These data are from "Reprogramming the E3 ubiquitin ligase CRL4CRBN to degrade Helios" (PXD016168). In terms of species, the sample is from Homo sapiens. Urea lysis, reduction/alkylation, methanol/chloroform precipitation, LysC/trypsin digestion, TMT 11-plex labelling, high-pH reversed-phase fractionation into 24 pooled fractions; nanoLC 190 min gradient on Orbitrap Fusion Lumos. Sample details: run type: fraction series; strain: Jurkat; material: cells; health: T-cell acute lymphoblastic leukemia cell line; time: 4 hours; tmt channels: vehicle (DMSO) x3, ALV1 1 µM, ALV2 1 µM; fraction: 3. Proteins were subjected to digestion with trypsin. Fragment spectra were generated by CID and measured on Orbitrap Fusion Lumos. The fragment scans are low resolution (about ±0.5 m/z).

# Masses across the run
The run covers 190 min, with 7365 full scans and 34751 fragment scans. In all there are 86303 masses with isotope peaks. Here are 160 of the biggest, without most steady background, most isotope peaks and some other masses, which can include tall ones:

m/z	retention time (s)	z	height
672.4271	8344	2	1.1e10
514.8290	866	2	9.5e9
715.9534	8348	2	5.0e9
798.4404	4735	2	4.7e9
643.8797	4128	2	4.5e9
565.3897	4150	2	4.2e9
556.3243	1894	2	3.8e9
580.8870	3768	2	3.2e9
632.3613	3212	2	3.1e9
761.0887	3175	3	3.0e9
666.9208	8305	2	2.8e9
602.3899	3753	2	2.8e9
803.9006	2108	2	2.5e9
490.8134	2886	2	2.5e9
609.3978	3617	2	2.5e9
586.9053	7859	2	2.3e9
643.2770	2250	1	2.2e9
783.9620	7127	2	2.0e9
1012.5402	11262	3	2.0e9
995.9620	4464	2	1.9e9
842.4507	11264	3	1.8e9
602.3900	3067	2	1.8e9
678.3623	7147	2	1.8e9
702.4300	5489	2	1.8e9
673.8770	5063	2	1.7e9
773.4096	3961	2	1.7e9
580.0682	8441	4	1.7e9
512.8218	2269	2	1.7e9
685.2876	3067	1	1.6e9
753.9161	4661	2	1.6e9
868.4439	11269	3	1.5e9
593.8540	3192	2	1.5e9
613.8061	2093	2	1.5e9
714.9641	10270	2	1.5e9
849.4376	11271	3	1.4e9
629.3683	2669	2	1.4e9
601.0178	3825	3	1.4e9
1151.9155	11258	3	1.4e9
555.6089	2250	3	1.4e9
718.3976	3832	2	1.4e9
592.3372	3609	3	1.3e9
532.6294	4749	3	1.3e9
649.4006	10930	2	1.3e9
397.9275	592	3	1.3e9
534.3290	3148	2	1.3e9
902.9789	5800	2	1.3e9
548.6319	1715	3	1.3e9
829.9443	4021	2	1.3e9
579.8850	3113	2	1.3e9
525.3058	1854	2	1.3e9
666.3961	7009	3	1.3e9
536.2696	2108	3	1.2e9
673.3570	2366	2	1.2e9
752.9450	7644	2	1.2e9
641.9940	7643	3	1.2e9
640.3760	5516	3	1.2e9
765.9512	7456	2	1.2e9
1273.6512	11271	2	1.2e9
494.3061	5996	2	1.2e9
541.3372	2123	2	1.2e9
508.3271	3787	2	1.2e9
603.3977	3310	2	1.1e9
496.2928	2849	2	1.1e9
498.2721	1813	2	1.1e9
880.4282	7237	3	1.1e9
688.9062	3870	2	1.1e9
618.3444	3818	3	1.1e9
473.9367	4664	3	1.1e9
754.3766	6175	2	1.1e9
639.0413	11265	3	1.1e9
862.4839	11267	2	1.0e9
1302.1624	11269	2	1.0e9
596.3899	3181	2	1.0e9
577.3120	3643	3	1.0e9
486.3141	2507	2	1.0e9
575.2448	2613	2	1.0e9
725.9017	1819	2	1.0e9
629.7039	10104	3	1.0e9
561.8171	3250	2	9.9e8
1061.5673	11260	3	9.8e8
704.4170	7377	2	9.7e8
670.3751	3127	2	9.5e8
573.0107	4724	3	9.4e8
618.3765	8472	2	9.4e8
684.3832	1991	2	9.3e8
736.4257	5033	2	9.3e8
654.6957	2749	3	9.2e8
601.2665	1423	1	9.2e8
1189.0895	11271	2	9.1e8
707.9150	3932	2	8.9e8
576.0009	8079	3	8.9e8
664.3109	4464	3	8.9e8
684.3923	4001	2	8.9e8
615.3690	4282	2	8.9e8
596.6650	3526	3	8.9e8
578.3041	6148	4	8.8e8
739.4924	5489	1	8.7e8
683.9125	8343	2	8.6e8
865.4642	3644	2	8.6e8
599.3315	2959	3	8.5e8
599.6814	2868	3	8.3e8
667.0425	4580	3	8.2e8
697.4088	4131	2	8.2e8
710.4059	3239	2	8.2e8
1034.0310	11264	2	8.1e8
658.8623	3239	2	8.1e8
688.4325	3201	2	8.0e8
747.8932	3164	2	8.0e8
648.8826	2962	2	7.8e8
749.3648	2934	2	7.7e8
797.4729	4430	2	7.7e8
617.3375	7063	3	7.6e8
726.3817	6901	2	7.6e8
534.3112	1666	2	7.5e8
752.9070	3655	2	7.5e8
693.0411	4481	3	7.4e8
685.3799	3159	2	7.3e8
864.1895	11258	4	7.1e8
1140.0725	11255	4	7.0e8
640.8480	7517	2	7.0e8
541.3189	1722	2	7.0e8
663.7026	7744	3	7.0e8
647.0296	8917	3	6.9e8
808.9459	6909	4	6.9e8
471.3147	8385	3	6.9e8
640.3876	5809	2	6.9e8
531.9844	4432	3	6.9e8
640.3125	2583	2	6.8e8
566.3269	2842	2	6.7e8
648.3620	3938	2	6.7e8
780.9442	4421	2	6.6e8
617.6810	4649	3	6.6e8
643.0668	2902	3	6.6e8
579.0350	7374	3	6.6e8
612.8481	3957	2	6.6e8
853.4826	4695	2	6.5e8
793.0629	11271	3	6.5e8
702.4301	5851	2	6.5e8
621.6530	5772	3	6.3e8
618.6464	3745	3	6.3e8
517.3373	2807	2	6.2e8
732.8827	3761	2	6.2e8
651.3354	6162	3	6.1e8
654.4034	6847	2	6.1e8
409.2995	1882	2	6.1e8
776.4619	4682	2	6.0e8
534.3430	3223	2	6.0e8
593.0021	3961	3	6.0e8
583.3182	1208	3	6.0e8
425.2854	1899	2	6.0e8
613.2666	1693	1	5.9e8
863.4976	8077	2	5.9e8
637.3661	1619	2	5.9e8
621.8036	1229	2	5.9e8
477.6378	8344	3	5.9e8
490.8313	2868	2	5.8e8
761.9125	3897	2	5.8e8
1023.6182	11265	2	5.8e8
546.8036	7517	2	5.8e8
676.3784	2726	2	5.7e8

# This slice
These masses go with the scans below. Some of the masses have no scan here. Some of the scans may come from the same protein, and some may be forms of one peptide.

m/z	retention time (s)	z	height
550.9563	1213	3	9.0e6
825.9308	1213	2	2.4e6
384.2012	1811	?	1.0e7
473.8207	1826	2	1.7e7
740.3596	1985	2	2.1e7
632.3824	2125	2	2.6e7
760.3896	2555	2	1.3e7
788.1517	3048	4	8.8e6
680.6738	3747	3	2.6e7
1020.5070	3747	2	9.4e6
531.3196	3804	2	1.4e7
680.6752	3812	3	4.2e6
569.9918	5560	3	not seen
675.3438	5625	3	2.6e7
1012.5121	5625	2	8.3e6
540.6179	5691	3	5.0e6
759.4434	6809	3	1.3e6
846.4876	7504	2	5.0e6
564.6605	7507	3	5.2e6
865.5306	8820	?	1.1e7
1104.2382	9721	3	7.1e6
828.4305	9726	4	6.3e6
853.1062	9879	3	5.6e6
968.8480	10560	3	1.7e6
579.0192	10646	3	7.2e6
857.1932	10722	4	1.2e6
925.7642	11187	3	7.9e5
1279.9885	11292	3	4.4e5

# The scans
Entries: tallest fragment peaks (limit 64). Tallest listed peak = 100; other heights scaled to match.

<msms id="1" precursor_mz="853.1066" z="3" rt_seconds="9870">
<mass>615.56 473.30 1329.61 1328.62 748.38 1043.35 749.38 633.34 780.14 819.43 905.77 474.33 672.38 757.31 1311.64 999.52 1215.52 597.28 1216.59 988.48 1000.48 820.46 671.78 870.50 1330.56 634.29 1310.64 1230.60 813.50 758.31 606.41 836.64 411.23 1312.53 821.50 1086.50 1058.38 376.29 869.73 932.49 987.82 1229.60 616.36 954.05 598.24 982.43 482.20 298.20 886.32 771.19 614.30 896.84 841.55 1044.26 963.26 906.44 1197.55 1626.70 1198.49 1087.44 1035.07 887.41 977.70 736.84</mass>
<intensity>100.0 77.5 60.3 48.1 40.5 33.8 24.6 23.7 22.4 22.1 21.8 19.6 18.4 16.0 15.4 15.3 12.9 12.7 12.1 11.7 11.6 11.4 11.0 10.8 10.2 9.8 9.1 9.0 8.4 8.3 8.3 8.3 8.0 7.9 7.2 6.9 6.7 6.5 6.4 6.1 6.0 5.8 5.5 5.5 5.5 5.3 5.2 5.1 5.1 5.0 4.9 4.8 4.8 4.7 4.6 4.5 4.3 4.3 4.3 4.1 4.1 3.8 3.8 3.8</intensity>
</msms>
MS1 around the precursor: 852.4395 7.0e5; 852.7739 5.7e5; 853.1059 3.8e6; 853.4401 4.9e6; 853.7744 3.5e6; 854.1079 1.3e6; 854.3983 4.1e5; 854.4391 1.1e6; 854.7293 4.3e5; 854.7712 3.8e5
Best match: TLDLSNNQLSEIPAELADC[Carbamidomethyl]PK[TMT6plex]
ID confidence: near certain, 99%
Peak labels:
615.56,y9^2
473.30,y2
1328.62,b12
748.38,y4
1043.35,b19^2
749.38,y4+i
633.34,y3
780.14,y12^2
819.43,y5
905.77,b17^2
474.33,y2+i
1311.64,b12-NH3
999.52,b9
1215.52,b11
1216.59,b11+i
1000.48,b9+i
820.46,y5+i
671.78,y10^2
634.29,y3+i
1310.64,b12-H2O
813.50,b15^2
836.64,y13^2
1312.53,b12-NH3+i
1086.50,b10
376.29,y1
932.49,y6
1229.60,y9
954.05,b18-H2O^2
982.43,b9-NH3
886.32,b8
963.26,b18^2
1197.55,b11-H2O
1087.44,b10+i
736.84,y11^2

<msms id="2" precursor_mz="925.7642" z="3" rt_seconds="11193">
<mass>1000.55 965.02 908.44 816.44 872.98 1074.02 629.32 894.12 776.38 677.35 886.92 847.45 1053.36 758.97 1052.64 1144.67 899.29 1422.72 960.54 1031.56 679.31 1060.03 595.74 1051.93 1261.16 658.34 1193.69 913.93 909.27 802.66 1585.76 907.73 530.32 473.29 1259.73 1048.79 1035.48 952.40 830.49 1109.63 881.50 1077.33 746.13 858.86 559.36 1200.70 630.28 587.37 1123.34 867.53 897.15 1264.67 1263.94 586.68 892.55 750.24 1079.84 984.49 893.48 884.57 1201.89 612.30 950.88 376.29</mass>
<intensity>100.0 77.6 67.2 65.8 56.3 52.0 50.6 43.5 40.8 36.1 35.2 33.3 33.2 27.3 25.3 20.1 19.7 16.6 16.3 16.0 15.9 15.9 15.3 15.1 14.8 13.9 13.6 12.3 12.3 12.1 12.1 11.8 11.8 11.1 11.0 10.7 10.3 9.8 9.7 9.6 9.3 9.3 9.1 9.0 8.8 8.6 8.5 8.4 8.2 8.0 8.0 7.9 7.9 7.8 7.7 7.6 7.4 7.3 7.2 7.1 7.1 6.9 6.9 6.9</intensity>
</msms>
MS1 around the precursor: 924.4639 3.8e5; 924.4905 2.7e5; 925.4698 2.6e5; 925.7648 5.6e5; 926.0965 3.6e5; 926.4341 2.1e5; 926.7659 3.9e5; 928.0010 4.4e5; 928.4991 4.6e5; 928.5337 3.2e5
Best match: [TMT6plex]-SSC[Carbamidomethyl]DAMATHYYDLALAFPYNHV
ID confidence: near certain, 99%
Peak labels:
1000.55,b16^2
965.02,b15^2
908.44,b14^2
816.44,b12^2
872.98,b13^2
1074.02,b17^2
629.32,y5
776.38,y6
677.35,b10^2
886.92,b21^3
847.45,y7
1053.36,b8
758.97,b11^2
1144.67,y10
1422.72,y12
960.54,y8
1031.56,y9
679.31,b4
595.74,b9^2
1261.16,b20^2
1585.76,y13
1259.73,y11
1035.48,b8-H2O
952.40,b7
830.49,y7-NH3
881.50,b6
612.30,y5-NH3
376.29,a2

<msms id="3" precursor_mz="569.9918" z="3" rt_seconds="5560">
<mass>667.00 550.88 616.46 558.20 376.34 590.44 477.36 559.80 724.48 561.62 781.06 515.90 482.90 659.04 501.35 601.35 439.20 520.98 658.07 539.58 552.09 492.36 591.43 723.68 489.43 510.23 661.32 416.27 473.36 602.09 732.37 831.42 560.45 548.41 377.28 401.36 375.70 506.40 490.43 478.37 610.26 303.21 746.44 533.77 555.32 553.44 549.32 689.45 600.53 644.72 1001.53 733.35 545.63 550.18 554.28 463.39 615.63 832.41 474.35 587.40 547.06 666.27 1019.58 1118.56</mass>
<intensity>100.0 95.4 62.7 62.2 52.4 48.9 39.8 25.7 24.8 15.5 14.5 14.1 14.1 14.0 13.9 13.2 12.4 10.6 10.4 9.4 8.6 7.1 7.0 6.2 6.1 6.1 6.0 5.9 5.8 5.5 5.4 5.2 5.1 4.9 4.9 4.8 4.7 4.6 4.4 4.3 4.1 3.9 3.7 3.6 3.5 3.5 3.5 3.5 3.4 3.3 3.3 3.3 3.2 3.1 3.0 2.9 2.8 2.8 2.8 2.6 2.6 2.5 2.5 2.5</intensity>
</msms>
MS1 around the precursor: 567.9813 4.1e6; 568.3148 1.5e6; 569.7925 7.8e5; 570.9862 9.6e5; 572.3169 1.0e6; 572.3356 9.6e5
Best match: [TMT6plex]-EPM[Oxidation]DLSTVITK[TMT6plex]
ID confidence: near certain, 99%
Peak labels:
667.00,b10^2
550.88,b8-H2O^2
616.46,b9^2
376.34,y1
590.44,y3
477.36,y2
559.80,b8^2
501.35,b7-H2O^2
658.07,b10-H2O^2
591.43,y3+i
416.27,b5^2
831.42,b5
377.28,y1+i
478.37,y2+i
553.44,y8^2
689.45,y4
1001.53,b7-H2O
832.41,b5+i
1019.58,b7
1118.56,b8

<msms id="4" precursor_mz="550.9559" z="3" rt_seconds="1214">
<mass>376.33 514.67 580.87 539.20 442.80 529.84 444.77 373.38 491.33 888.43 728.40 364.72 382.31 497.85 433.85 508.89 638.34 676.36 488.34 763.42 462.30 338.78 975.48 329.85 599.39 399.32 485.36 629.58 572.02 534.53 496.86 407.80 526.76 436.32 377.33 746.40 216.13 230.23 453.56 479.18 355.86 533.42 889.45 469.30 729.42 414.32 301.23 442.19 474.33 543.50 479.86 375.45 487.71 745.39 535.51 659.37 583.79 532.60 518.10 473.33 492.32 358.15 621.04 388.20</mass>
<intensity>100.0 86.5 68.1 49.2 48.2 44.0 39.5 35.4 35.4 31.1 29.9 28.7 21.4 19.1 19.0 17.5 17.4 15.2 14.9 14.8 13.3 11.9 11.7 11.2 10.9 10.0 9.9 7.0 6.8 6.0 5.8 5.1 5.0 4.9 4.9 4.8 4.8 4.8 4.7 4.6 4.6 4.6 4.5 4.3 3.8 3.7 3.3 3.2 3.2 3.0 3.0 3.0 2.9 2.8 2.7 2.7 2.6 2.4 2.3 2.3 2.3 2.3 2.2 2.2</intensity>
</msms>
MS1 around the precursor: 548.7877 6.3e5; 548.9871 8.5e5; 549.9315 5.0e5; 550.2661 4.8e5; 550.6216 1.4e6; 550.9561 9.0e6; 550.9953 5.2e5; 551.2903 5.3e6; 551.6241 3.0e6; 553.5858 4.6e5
Best match: [TMT6plex]-ALANEC[Carbamidomethyl]SQGDK[TMT6plex]
ID confidence: near certain, 99%
Peak labels:
376.33,y1
580.87,b9^2
444.77,b6^2
373.38,y5-H2O^2
491.33,y2
888.43,b6
728.40,b5
364.72,b5^2
382.31,y5^2
638.34,b10^2
676.36,y4
488.34,b7^2
763.42,y5
462.30,y6^2
338.78,y4^2
975.48,b7
599.39,b4
485.36,b3
526.76,y7^2
377.33,y1+i
746.40,y5-NH3
889.45,b6+i
729.42,b5+i
414.32,b2
301.23,b1
474.33,y2-NH3
745.39,y5-H2O
659.37,y4-NH3
583.79,y8^2
473.33,y2-H2O
492.32,y2+i

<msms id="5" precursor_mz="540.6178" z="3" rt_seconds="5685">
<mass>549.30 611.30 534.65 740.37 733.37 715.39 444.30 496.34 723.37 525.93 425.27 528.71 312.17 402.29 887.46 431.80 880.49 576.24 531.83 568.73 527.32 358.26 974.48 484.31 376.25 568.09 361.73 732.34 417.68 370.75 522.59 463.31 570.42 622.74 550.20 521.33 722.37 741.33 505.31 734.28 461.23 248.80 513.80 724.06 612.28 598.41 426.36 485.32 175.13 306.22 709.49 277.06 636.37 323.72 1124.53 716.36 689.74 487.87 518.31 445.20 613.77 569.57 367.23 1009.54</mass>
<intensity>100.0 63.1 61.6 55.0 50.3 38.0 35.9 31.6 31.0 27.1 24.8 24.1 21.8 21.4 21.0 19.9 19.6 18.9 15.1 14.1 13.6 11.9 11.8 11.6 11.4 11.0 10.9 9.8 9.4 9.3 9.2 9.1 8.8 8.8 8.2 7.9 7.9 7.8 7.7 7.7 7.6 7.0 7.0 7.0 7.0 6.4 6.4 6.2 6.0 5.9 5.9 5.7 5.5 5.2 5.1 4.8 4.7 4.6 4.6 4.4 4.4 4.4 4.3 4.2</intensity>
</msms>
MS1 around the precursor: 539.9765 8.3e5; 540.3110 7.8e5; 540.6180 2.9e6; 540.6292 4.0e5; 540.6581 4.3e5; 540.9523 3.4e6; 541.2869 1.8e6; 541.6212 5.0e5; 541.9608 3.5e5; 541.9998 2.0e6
Best match: [TMT6plex]-TAFPSFEDALHR
ID confidence: near certain, 99%
Peak labels:
549.30,b3
611.30,y5
534.65,precursor-H2O^3
740.37,y6
733.37,b5
715.39,b5-H2O
444.30,y7^2
496.34,y4
723.37,b11^2
425.27,y3
312.17,y2
402.29,b2
887.46,y7
431.80,b6-H2O^2
880.49,b6
527.32,y9-H2O^2
974.48,y8
361.73,y6-H2O^2
370.75,y6^2
550.20,b3+i
521.33,a3
722.37,y6-H2O
741.33,y6+i
505.31,b7^2
734.28,b5+i
248.80,y4^2
612.28,y5+i
598.41,b9^2
426.36,y3+i
175.13,y1
306.22,y5^2
636.37,y11-H2O^2
1124.53,b8
716.36,b5-H2O+i
487.87,y8^2
1009.54,b7

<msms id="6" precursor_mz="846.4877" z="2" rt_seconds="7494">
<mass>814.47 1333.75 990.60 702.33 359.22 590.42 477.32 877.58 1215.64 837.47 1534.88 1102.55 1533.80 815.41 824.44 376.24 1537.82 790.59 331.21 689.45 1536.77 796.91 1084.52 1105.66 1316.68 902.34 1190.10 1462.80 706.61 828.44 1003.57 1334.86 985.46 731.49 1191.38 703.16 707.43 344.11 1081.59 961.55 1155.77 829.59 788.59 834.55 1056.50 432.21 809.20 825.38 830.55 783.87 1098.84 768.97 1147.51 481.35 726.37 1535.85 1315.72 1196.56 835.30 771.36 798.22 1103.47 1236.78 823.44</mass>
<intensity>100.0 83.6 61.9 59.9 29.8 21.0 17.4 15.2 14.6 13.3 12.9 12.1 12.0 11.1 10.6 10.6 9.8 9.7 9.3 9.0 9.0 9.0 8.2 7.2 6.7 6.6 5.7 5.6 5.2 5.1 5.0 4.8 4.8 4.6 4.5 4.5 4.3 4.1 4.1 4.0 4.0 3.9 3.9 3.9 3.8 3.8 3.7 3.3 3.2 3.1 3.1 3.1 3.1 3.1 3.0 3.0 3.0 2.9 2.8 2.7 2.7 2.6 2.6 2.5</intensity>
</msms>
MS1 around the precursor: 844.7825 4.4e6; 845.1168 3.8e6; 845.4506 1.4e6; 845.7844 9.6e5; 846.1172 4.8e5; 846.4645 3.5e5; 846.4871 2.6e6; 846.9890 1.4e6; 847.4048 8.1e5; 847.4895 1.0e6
Against scan 3, this peptide measures about 15.99 Da lighter. Recurring here: scan 3's y1, y2, y3 and y4. Shifted by that mass: scan 3's b7 to 1003.57, b8 to 1102.55.
Best match: [TMT6plex]-EPMDLSTVITK[TMT6plex]
ID confidence: near certain, 99%
Peak labels:
1333.75,y10
990.60,y7
702.33,b4
359.22,b1
590.42,y3
477.32,y2
877.58,y6
1215.64,b9
837.47,precursor-H2O^2
1102.55,b8
376.24,y1
790.59,y5
331.21,a1
689.45,y4
1084.52,b8-H2O
1105.66,y8
902.34,b6
1003.57,b7
1334.86,y10+i
985.46,b7-H2O
703.16,b4+i
1315.72,y10-H2O
1103.47,b8+i
1236.78,y9

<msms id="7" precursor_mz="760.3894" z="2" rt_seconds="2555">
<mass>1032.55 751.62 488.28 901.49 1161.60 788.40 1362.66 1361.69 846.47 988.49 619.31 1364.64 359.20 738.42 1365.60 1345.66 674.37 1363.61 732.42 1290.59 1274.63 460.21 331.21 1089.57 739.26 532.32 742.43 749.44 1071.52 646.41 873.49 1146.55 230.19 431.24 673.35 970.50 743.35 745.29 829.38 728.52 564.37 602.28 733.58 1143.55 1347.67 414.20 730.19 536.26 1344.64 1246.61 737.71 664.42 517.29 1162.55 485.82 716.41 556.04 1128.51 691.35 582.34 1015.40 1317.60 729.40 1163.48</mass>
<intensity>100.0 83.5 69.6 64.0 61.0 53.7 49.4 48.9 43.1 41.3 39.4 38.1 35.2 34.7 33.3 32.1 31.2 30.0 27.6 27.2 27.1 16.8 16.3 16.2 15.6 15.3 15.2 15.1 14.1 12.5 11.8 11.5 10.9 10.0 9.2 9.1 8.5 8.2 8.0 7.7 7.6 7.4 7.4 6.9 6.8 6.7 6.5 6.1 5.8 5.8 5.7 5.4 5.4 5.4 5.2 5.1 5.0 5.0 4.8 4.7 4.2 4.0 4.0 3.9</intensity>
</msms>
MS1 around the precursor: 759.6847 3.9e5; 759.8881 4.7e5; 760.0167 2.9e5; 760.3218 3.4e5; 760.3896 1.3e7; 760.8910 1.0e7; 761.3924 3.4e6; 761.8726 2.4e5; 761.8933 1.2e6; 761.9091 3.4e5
Best match: [TMT6plex]-EEWNLSTGQAR
ID confidence: near certain, 99%
Peak labels:
1032.55,y9
751.62,precursor-H2O^2
488.28,b2
901.49,b5
1161.60,y10
788.40,b4
846.47,y8
988.49,b6
619.31,y6
359.20,b1
1345.66,b10
674.37,b3
732.42,y7
1274.63,b9
460.21,a2
331.21,a1
1089.57,b7
532.32,y5
1071.52,b7-H2O
646.41,a3
873.49,a5
1146.55,b8
431.24,y4
970.50,b6-H2O
829.38,y8-NH3
602.28,y6-NH3
733.58,y7+i
1143.55,y10-H2O
414.20,y4-NH3
1246.61,a9
1162.55,y10+i
1128.51,b8-H2O
1317.60,a10

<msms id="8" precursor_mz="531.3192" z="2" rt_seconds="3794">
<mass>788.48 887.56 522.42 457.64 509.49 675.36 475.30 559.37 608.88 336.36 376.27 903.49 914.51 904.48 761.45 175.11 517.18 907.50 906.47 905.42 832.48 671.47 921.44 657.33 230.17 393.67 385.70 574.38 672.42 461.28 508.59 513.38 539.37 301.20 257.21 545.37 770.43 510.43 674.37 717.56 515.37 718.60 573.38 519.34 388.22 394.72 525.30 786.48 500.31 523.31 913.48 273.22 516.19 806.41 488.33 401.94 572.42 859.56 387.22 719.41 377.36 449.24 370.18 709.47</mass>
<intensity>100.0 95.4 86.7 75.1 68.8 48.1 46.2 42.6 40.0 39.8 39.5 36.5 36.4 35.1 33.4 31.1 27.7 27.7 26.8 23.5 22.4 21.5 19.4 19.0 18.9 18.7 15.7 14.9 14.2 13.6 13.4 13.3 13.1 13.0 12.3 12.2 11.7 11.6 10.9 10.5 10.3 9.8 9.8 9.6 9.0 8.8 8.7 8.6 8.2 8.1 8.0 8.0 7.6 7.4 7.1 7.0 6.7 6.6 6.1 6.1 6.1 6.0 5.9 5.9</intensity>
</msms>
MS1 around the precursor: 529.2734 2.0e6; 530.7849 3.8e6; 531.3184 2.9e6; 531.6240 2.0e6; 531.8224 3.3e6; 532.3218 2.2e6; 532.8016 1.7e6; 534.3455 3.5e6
Best match: [TMT6plex]-ASWTLVR
ID confidence: near certain, 99%
Peak labels:
788.48,b5
887.56,b6
522.42,precursor-H2O^2
675.36,b4
761.45,y6
175.11,y1
657.33,b4-H2O
574.38,b3
301.20,b1
257.21,y2-NH3
770.43,b5-H2O
674.37,y5
388.22,b2
273.22,a1
488.33,y4
859.56,a6
387.22,y3

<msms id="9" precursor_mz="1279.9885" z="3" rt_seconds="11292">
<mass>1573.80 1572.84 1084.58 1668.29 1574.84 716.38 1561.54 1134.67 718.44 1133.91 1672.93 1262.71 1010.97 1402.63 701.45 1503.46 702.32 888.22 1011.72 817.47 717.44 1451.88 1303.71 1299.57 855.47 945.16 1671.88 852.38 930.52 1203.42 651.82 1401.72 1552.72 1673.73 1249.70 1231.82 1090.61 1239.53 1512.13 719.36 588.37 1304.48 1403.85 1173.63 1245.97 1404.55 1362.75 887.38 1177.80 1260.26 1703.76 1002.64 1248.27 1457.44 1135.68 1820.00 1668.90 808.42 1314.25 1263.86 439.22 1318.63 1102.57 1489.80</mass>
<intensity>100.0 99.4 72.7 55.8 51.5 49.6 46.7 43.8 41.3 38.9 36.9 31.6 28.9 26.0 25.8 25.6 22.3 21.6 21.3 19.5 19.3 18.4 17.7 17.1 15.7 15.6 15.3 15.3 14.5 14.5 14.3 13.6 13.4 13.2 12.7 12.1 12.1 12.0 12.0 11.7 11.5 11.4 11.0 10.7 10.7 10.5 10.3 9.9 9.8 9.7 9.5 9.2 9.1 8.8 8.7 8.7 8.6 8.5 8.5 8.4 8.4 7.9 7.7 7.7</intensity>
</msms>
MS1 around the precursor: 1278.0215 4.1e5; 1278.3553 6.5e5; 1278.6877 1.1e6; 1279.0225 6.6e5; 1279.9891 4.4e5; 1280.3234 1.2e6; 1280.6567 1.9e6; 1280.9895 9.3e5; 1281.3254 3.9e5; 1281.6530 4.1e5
Best match: [TMT6plex]-SSLAQPQMMVVSDVADMFVPLLDGFLVNVNESR
ID confidence: very likely, 90%
Peak labels:
1573.80,y14+i
1572.84,y14
716.38,b5
1134.67,y10
718.44,y6
1133.91,b19^2
1010.97,b17^2
701.45,y6-NH3 or b11^2
817.47,y7
717.44,b5+i
945.16,b16^2
1671.88,y15
930.52,y8
1401.72,b11
1249.70,y11
719.36,y6+i
588.37,b4
1362.75,y12
1135.68,y10+i
1318.63,y24^2

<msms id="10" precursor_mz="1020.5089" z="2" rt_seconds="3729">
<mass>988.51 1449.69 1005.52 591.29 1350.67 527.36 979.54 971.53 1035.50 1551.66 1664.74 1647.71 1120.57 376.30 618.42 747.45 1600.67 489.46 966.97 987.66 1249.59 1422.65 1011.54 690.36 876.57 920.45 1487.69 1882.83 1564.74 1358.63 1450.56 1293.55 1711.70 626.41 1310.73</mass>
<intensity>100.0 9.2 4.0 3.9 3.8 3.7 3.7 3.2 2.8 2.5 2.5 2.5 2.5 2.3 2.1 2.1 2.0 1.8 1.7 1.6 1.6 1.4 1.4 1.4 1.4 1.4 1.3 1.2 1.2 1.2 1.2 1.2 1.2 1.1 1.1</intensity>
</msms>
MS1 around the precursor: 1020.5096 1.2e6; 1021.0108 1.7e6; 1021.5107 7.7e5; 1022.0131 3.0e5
Best match: [TMT6plex]-VM[Oxidation]DVTEDEEEEIK[TMT6plex]
ID confidence: near certain, 99%
Peak labels:
988.51,y6-NH3
1449.69,y10
1005.52,y6
591.29,b3
1350.67,y9
1035.50,b7
1551.66,b11
1664.74,b12
1647.71,b12-NH3
1120.57,y7
376.30,y1
618.42,y3
747.45,y4
489.46,y2
1422.65,b10
690.36,b4
876.57,y5
920.45,b6
1450.56,y10+i
1293.55,b9

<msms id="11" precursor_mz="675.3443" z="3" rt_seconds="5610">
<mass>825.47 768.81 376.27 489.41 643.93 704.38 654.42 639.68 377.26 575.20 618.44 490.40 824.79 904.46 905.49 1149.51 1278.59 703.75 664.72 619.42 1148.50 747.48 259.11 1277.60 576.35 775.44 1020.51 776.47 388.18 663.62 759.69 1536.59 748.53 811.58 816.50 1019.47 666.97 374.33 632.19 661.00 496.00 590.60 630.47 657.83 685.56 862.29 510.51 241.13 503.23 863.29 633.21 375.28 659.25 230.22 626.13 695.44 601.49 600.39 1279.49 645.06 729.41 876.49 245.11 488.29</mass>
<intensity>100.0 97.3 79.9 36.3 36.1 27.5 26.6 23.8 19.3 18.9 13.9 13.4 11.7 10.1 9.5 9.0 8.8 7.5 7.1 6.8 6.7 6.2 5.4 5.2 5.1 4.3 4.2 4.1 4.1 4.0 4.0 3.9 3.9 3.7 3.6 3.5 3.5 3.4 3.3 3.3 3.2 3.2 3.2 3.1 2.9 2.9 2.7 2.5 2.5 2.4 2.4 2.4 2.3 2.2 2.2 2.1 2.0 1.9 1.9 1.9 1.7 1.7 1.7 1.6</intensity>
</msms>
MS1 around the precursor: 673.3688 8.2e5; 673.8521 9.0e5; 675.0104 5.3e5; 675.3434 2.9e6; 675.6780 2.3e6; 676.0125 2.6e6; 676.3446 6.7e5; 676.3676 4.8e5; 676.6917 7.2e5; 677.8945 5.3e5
Compared with scan 10, the neutral mass is about 15.99 Da lighter. Recurring here: scan 10's y1, y2, y3, y4 and y5. Moved by the same mass: scan 10's b6 to 904.46, b7 to 1019.47, b9 to 1277.60.
Best match: [TMT6plex]-VMDVTEDEEEEIK[TMT6plex]
ID confidence: near certain, 99%
Peak labels:
768.81,b11^2
376.27,y1
489.41,y2
639.68,b9^2
377.26,y1+i
575.20,b3 or b8^2
618.44,y3
490.40,y2+i
824.79,b12^2
904.46,b6
703.75,b10^2
619.42,y3+i
1148.50,b8
747.48,y4
1277.60,b9
775.44,b5
748.53,y4+i
1019.47,b7
666.97,y9-H2O^2
374.33,y4^2
630.47,b9-H2O^2
503.23,y6^2
876.49,y5

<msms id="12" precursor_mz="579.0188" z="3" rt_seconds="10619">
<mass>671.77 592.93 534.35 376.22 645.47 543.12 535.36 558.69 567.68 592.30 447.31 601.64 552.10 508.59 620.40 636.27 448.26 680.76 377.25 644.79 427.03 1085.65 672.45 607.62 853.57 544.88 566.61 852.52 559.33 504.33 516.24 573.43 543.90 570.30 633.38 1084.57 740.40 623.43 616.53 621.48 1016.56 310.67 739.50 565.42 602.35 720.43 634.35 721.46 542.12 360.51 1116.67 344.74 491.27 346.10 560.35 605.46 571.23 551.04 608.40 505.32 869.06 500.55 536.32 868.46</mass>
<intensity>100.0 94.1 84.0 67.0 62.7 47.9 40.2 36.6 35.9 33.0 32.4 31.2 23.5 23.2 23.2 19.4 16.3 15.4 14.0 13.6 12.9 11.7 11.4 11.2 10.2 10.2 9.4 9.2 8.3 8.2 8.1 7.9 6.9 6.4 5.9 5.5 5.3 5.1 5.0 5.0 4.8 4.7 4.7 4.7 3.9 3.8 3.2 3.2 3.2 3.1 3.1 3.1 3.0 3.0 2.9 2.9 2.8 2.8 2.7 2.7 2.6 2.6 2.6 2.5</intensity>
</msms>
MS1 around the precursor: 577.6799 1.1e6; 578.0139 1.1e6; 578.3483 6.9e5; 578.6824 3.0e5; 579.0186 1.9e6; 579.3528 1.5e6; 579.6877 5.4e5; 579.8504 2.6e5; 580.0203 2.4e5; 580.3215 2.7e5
Best match: [TMT6plex]-LDLPALYSVSAK[TMT6plex]
ID confidence: near certain, 99%
Peak labels:
534.35,y3
376.22,y1
543.12,b8-H2O^2 or a3
535.36,y3+i
592.30,b9-H2O^2
447.31,y2
601.64,b9^2
552.10,b8^2
508.59,b7^2
680.76,b11^2
377.25,y1+i
644.79,b10^2
427.03,b6^2
852.52,b6
516.24,y3-H2O
633.38,y4
739.50,b5
720.43,y5
634.35,y4+i

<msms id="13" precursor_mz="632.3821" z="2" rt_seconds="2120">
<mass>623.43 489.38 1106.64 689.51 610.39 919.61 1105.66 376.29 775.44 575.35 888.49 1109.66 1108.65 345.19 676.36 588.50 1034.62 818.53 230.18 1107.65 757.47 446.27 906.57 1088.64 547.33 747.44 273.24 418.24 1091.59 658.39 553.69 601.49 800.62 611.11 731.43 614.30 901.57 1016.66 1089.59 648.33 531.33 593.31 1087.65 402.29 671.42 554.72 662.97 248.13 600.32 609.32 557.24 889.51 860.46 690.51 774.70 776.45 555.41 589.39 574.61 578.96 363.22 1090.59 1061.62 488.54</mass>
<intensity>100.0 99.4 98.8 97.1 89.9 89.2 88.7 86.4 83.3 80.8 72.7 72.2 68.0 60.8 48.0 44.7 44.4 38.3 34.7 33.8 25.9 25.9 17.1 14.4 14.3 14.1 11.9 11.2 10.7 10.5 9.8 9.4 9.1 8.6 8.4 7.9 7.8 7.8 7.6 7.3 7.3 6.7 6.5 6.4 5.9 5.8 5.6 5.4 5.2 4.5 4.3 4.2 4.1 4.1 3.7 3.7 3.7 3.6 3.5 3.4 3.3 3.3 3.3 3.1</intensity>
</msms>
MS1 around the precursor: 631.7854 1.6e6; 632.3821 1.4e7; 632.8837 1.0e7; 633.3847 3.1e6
Best match: [TMT6plex]-DTETVLK[TMT6plex]
ID confidence: near certain, 99%
Peak labels:
623.43,precursor-H2O^2
489.38,y2
689.51,y4
919.61,y6
376.29,y1
775.44,b5
575.35,b3
888.49,b6
345.19,b1
676.36,b4
588.50,y3
818.53,y5
757.47,b5-H2O
446.27,b2
547.33,a3
747.44,a5
418.24,a2
658.39,b4-H2O
800.62,y5-H2O
901.57,y6-H2O
648.33,a4
671.42,y4-H2O
557.24,b3-H2O
889.51,b6+i
690.51,y4+i
776.45,b5+i
589.39,y3+i

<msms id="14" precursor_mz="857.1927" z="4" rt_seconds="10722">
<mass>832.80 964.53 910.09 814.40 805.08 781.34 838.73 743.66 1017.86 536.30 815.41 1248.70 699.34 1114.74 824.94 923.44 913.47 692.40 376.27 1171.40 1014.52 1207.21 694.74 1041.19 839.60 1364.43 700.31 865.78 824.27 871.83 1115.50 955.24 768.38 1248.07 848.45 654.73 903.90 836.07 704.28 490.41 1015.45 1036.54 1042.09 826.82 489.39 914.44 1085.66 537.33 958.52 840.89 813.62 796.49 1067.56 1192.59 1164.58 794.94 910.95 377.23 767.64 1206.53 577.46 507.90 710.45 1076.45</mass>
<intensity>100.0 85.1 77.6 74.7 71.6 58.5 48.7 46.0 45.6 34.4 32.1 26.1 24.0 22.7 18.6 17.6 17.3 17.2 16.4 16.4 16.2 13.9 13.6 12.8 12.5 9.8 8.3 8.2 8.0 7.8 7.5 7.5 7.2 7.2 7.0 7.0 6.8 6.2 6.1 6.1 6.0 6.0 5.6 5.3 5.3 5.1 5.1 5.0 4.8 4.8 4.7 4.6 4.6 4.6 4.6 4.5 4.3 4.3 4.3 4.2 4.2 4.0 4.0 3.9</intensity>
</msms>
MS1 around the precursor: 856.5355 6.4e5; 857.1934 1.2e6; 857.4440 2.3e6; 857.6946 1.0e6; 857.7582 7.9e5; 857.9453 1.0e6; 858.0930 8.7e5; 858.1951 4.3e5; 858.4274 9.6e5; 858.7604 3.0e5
Best match: [TMT6plex]-RVDAYDRPELSLGSYEFLATVDYC[Carbamidomethyl]K[TMT6plex]
ID confidence: very likely, 90%
Peak labels:
964.53,b23^3
910.09,b22^3
814.40,y4
805.08,b19^3
781.34,b18^3
838.73,b20^3
743.66,b17^3
1017.86,b24^3
536.30,y2
815.41,y4+i
699.34,y3
1114.74,b17^2
913.47,y5
376.27,y1
1171.40,b18^2
1014.52,y6
694.74,b16^3
1041.19,b16^2
1364.43,b22^2
700.31,y3+i
1015.45,y6+i
914.44,y5+i
1085.66,y7
537.33,y2+i
1067.56,y7-H2O
377.23,y1+i
1206.53,b19^2
507.90,y6^2

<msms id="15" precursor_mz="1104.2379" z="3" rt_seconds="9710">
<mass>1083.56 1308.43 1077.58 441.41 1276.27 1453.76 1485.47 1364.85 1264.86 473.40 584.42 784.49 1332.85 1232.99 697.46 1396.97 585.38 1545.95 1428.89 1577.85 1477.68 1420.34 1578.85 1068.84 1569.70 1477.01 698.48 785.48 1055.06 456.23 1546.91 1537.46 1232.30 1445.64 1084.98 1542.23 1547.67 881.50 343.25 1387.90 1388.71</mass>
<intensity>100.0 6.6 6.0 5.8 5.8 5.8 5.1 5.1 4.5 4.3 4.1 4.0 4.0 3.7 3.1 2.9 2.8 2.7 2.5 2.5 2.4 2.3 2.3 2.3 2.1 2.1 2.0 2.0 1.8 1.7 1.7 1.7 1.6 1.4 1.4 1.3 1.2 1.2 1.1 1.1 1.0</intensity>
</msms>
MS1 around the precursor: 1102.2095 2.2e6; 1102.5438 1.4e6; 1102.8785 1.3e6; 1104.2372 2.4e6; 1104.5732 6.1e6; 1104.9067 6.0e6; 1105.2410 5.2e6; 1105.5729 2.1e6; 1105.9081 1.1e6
Best match: [TMT6plex]-LLQISPSSGTTVTSVVGFSC[Carbamidomethyl]DGM[Oxidation]RPEAIR
ID confidence: very likely, 90%
Peak labels:
473.40,y8^2
584.42,b3
784.49,b5
697.46,b4
1477.01,b26^2
785.48,b5+i
343.25,b1

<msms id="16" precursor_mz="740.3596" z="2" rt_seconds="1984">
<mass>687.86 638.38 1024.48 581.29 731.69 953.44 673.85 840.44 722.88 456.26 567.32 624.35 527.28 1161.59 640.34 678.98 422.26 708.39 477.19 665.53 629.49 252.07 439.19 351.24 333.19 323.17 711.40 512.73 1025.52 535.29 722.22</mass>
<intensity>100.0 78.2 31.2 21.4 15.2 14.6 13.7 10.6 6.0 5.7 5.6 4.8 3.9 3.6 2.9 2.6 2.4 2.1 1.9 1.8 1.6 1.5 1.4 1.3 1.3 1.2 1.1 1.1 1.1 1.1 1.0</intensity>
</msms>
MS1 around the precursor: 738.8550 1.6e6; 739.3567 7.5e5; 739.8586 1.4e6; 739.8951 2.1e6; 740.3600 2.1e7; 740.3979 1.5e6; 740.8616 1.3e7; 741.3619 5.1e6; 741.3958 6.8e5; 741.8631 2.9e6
Best match: [TMT6plex]-SYC[Carbamidomethyl]AEIAHNVS
ID confidence: near certain, 99%
Peak labels:
687.86,b10^2
638.38,b9^2
1024.48,b7
581.29,b8^2
731.69,precursor-H2O^2
953.44,b6
840.44,y8 or b5
456.26,y4
527.28,y5
1161.59,b8
678.98,b10-H2O^2
1025.52,b7+i

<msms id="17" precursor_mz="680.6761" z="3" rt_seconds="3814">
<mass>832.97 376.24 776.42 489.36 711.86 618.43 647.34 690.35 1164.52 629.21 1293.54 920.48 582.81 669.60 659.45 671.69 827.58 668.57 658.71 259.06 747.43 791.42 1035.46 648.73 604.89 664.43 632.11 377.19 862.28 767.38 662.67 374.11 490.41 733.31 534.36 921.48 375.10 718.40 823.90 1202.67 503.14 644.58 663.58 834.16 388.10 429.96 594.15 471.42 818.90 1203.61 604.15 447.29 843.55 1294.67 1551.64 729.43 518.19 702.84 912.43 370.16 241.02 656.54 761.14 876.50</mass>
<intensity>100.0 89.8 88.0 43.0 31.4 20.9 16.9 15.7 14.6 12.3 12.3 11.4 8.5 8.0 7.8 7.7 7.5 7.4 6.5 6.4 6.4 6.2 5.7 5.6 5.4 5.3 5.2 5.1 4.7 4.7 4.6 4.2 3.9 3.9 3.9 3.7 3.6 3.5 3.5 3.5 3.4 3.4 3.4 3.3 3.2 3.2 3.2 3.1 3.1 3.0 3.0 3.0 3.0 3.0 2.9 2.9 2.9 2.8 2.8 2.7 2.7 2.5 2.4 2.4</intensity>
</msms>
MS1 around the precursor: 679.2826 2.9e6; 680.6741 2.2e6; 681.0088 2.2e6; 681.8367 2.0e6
Same neutral mass as scan 10, at another charge. Shared peaks include that scan's b7, b9, b11, y1, y2, y3, y4 and y5.
Best match: [TMT6plex]-VM[Oxidation]DVTEDEEEEIK[TMT6plex]
ID confidence: near certain, 99%
Peak labels:
832.97,b12^2
376.24,y1
776.42,b11^2
489.36,y2
711.86,b10^2
618.43,y3
647.34,b9^2
690.35,b4
1164.52,b8
1293.54,b9
920.48,b6
582.81,b8^2
747.43,y4
791.42,b5
1035.46,b7
377.19,y1+i
767.38,b11-H2O^2
490.41,y2+i
921.48,b6+i
823.90,b12-H2O^2
471.42,y2-H2O
1294.67,b9+i
1551.64,b11
729.43,y4-H2O
702.84,b10-H2O^2
876.50,y5

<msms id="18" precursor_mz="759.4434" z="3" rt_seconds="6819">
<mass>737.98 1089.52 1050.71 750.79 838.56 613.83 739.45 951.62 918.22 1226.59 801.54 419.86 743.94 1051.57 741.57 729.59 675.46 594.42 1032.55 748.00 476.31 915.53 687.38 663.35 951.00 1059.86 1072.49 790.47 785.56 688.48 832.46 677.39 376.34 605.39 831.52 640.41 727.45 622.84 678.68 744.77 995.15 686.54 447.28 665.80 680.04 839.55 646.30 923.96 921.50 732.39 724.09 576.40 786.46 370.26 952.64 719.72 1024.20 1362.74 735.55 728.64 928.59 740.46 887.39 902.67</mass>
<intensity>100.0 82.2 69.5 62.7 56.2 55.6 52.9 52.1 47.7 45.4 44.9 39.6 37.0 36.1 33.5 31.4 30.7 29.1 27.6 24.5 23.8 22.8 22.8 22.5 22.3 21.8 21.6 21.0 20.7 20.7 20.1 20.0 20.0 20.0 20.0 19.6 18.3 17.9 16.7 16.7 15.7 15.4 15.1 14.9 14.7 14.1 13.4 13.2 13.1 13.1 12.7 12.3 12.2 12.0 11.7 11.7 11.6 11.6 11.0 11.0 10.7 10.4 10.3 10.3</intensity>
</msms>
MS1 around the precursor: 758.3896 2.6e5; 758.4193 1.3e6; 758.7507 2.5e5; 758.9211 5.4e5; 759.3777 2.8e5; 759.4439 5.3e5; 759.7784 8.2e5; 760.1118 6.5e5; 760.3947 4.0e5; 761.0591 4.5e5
Best match: [TMT6plex]-SLPLVVIVHGNQDNNAK[TMT6plex]
ID confidence: near certain, 99%
Peak labels:
1089.52,y8
1050.71,b8
838.56,b6
613.83,y9^2
739.45,b5
951.62,b7
1226.59,y9
801.54,b13^2
743.94,b12^2
1051.57,b8+i
675.46,y4
594.42,b9^2
1032.55,y7
663.35,y10^2
951.00,b16^2
1072.49,y8-NH3
790.47,y5
376.34,y1
640.41,b4
622.84,b10^2
447.28,y2
680.04,b11^2
839.55,b6+i
923.96,y15^2
952.64,b7+i
719.72,y11^2
740.46,b5+i

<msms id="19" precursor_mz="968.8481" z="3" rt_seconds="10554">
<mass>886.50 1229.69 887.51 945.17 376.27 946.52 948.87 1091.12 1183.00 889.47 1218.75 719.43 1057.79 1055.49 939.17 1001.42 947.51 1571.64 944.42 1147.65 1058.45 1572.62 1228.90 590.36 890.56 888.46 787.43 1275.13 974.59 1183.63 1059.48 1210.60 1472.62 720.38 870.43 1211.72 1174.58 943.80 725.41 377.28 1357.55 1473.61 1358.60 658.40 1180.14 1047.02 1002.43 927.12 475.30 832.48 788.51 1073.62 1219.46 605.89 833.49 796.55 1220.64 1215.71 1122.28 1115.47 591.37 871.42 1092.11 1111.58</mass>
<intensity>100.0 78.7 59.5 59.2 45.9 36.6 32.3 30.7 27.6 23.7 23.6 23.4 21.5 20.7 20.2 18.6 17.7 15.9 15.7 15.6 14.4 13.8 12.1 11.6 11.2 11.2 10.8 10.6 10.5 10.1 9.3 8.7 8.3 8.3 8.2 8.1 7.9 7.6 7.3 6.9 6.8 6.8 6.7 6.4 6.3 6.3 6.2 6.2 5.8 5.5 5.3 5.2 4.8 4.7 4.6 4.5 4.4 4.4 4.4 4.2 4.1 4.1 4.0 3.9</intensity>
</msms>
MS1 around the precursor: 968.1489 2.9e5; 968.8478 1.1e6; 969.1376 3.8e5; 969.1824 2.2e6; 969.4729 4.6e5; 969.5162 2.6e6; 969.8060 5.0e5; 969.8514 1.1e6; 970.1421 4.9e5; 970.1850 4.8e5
Best match: unassigned

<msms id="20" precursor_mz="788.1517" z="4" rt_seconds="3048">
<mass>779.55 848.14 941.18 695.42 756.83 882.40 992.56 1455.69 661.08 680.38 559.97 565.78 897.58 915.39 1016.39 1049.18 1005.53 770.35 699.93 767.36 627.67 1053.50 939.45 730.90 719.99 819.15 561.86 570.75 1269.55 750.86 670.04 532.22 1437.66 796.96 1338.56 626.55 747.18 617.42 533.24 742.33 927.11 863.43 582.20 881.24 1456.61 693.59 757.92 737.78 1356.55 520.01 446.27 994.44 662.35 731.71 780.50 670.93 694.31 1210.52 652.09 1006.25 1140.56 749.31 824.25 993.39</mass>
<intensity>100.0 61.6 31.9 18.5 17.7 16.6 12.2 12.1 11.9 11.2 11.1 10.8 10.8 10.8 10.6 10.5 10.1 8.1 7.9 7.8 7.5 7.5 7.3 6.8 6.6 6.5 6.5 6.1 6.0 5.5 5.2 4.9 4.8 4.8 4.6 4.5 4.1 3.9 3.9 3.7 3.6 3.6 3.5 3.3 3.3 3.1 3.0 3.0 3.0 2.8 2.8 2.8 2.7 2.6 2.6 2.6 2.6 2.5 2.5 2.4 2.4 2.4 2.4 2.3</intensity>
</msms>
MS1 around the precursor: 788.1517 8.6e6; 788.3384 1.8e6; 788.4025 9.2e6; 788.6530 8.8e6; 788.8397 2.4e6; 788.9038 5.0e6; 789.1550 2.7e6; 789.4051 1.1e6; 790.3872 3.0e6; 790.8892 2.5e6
Best match: [TMT6plex]-SESFSN[Deamidated]GNSESVHPALQRPAEPQVPVR
ID confidence: very likely, 95%
Peak labels:
779.55,y14^2
848.14,y15^2
941.18,y17^2
695.42,y6
756.83,y21^3
882.40,b6
992.56,y9
1455.69,b12
680.38,b4
559.97,y15-H2O^3 or y15-NH3^3
565.78,y15^3
897.58,y16^2
1049.18,y19^2
1005.53,y18^2
767.36,b5
1053.50,b8
939.45,b7
730.90,y13^2
1269.55,b10
1437.66,b12-H2O
796.96,b13^2
1338.56,b11-H2O
1456.61,b12+i
1356.55,b11
446.27,b2
662.35,b4-H2O
1140.56,b9
993.39,y9+i

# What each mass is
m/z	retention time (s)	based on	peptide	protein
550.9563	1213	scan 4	[TMT6plex]-ALANEC[Carbamidomethyl]SQGDK[TMT6plex]	ATAD2B (or a close relative)
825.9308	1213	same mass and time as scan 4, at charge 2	[TMT6plex]-ALANEC[Carbamidomethyl]SQGDK[TMT6plex]	ATAD2B (or a close relative)
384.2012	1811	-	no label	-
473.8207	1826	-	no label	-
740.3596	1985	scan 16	[TMT6plex]-SYC[Carbamidomethyl]AEIAHNVS	RPL32
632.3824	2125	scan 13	[TMT6plex]-DTETVLK[TMT6plex]	ARFGAP3
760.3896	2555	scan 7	[TMT6plex]-EEWNLSTGQAR	ATAD2B
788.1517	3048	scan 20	[TMT6plex]-SESFSN[Deamidated]GNSESVHPALQRPAEPQVPVR	MAP4K4
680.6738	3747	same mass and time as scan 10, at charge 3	[TMT6plex]-VM[Oxidation]DVTEDEEEEIK[TMT6plex]	MAP4K4 (or a close relative)
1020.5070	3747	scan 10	[TMT6plex]-VM[Oxidation]DVTEDEEEEIK[TMT6plex]	MAP4K4 (or a close relative)
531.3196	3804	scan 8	[TMT6plex]-ASWTLVR	BCAS3
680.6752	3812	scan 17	[TMT6plex]-VM[Oxidation]DVTEDEEEEIK[TMT6plex]	MAP4K4 (or a close relative)
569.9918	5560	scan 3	[TMT6plex]-EPM[Oxidation]DLSTVITK[TMT6plex]	ATAD2B
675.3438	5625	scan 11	[TMT6plex]-VMDVTEDEEEEIK[TMT6plex]	MAP4K4 (or a close relative)
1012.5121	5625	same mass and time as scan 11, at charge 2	[TMT6plex]-VMDVTEDEEEEIK[TMT6plex]	MAP4K4 (or a close relative)
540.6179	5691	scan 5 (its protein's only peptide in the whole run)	[TMT6plex]-TAFPSFEDALHR	BICRA (rests on one peptide)
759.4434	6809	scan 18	[TMT6plex]-SLPLVVIVHGNQDNNAK[TMT6plex]	STAT6
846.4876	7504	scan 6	[TMT6plex]-EPMDLSTVITK[TMT6plex]	ATAD2B
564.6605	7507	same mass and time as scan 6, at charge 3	[TMT6plex]-EPMDLSTVITK[TMT6plex]	ATAD2B
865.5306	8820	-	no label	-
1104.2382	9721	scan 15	[TMT6plex]-LLQISPSSGTTVTSVVGFSC[Carbamidomethyl]DGM[Oxidation]RPEAIR	MAP4K4
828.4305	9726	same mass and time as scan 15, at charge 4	[TMT6plex]-LLQISPSSGTTVTSVVGFSC[Carbamidomethyl]DGM[Oxidation]RPEAIR	MAP4K4
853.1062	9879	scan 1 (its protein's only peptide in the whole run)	TLDLSNNQLSEIPAELADC[Carbamidomethyl]PK[TMT6plex]	LRRC47 (rests on one peptide)
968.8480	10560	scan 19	no label	-
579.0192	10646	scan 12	[TMT6plex]-LDLPALYSVSAK[TMT6plex]	ATAD2B
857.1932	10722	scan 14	[TMT6plex]-RVDAYDRPELSLGSYEFLATVDYC[Carbamidomethyl]K[TMT6plex]	SEC24C
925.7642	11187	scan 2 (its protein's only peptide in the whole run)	[TMT6plex]-SSC[Carbamidomethyl]DAMATHYYDLALAFPYNHV	FBXW8 (rests on one peptide)
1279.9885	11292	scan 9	[TMT6plex]-SSLAQPQMMVVSDVADMFVPLLDGFLVNVNESR	SEC24C

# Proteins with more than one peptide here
- Scans 3, 4, 6, 7 and 12: 4 peptides of ATPase family AAA domain-containing protein 2B (ATAD2B, Q9ULI0). These scans cover residues 113-123, 453-463, 799-810 and 1001-1011 of its 1458 residues. 1 of the peptides could also come from a close relative.
- Scans 9 and 14: 2 peptides of Protein transport protein Sec24C (SEC24C, P53992). These scans cover residues 470-494 and 563-595 of its 1094 residues.
- Scans 10, 11, 15, 17 and 20: 3 peptides of Mitogen-activated protein kinase kinase kinase kinase 4 (MAP4K4, O95819). These scans cover residues 55-67, 600-626 and 864-892 of its 1239 residues. 1 of the peptides could also come from a close relative.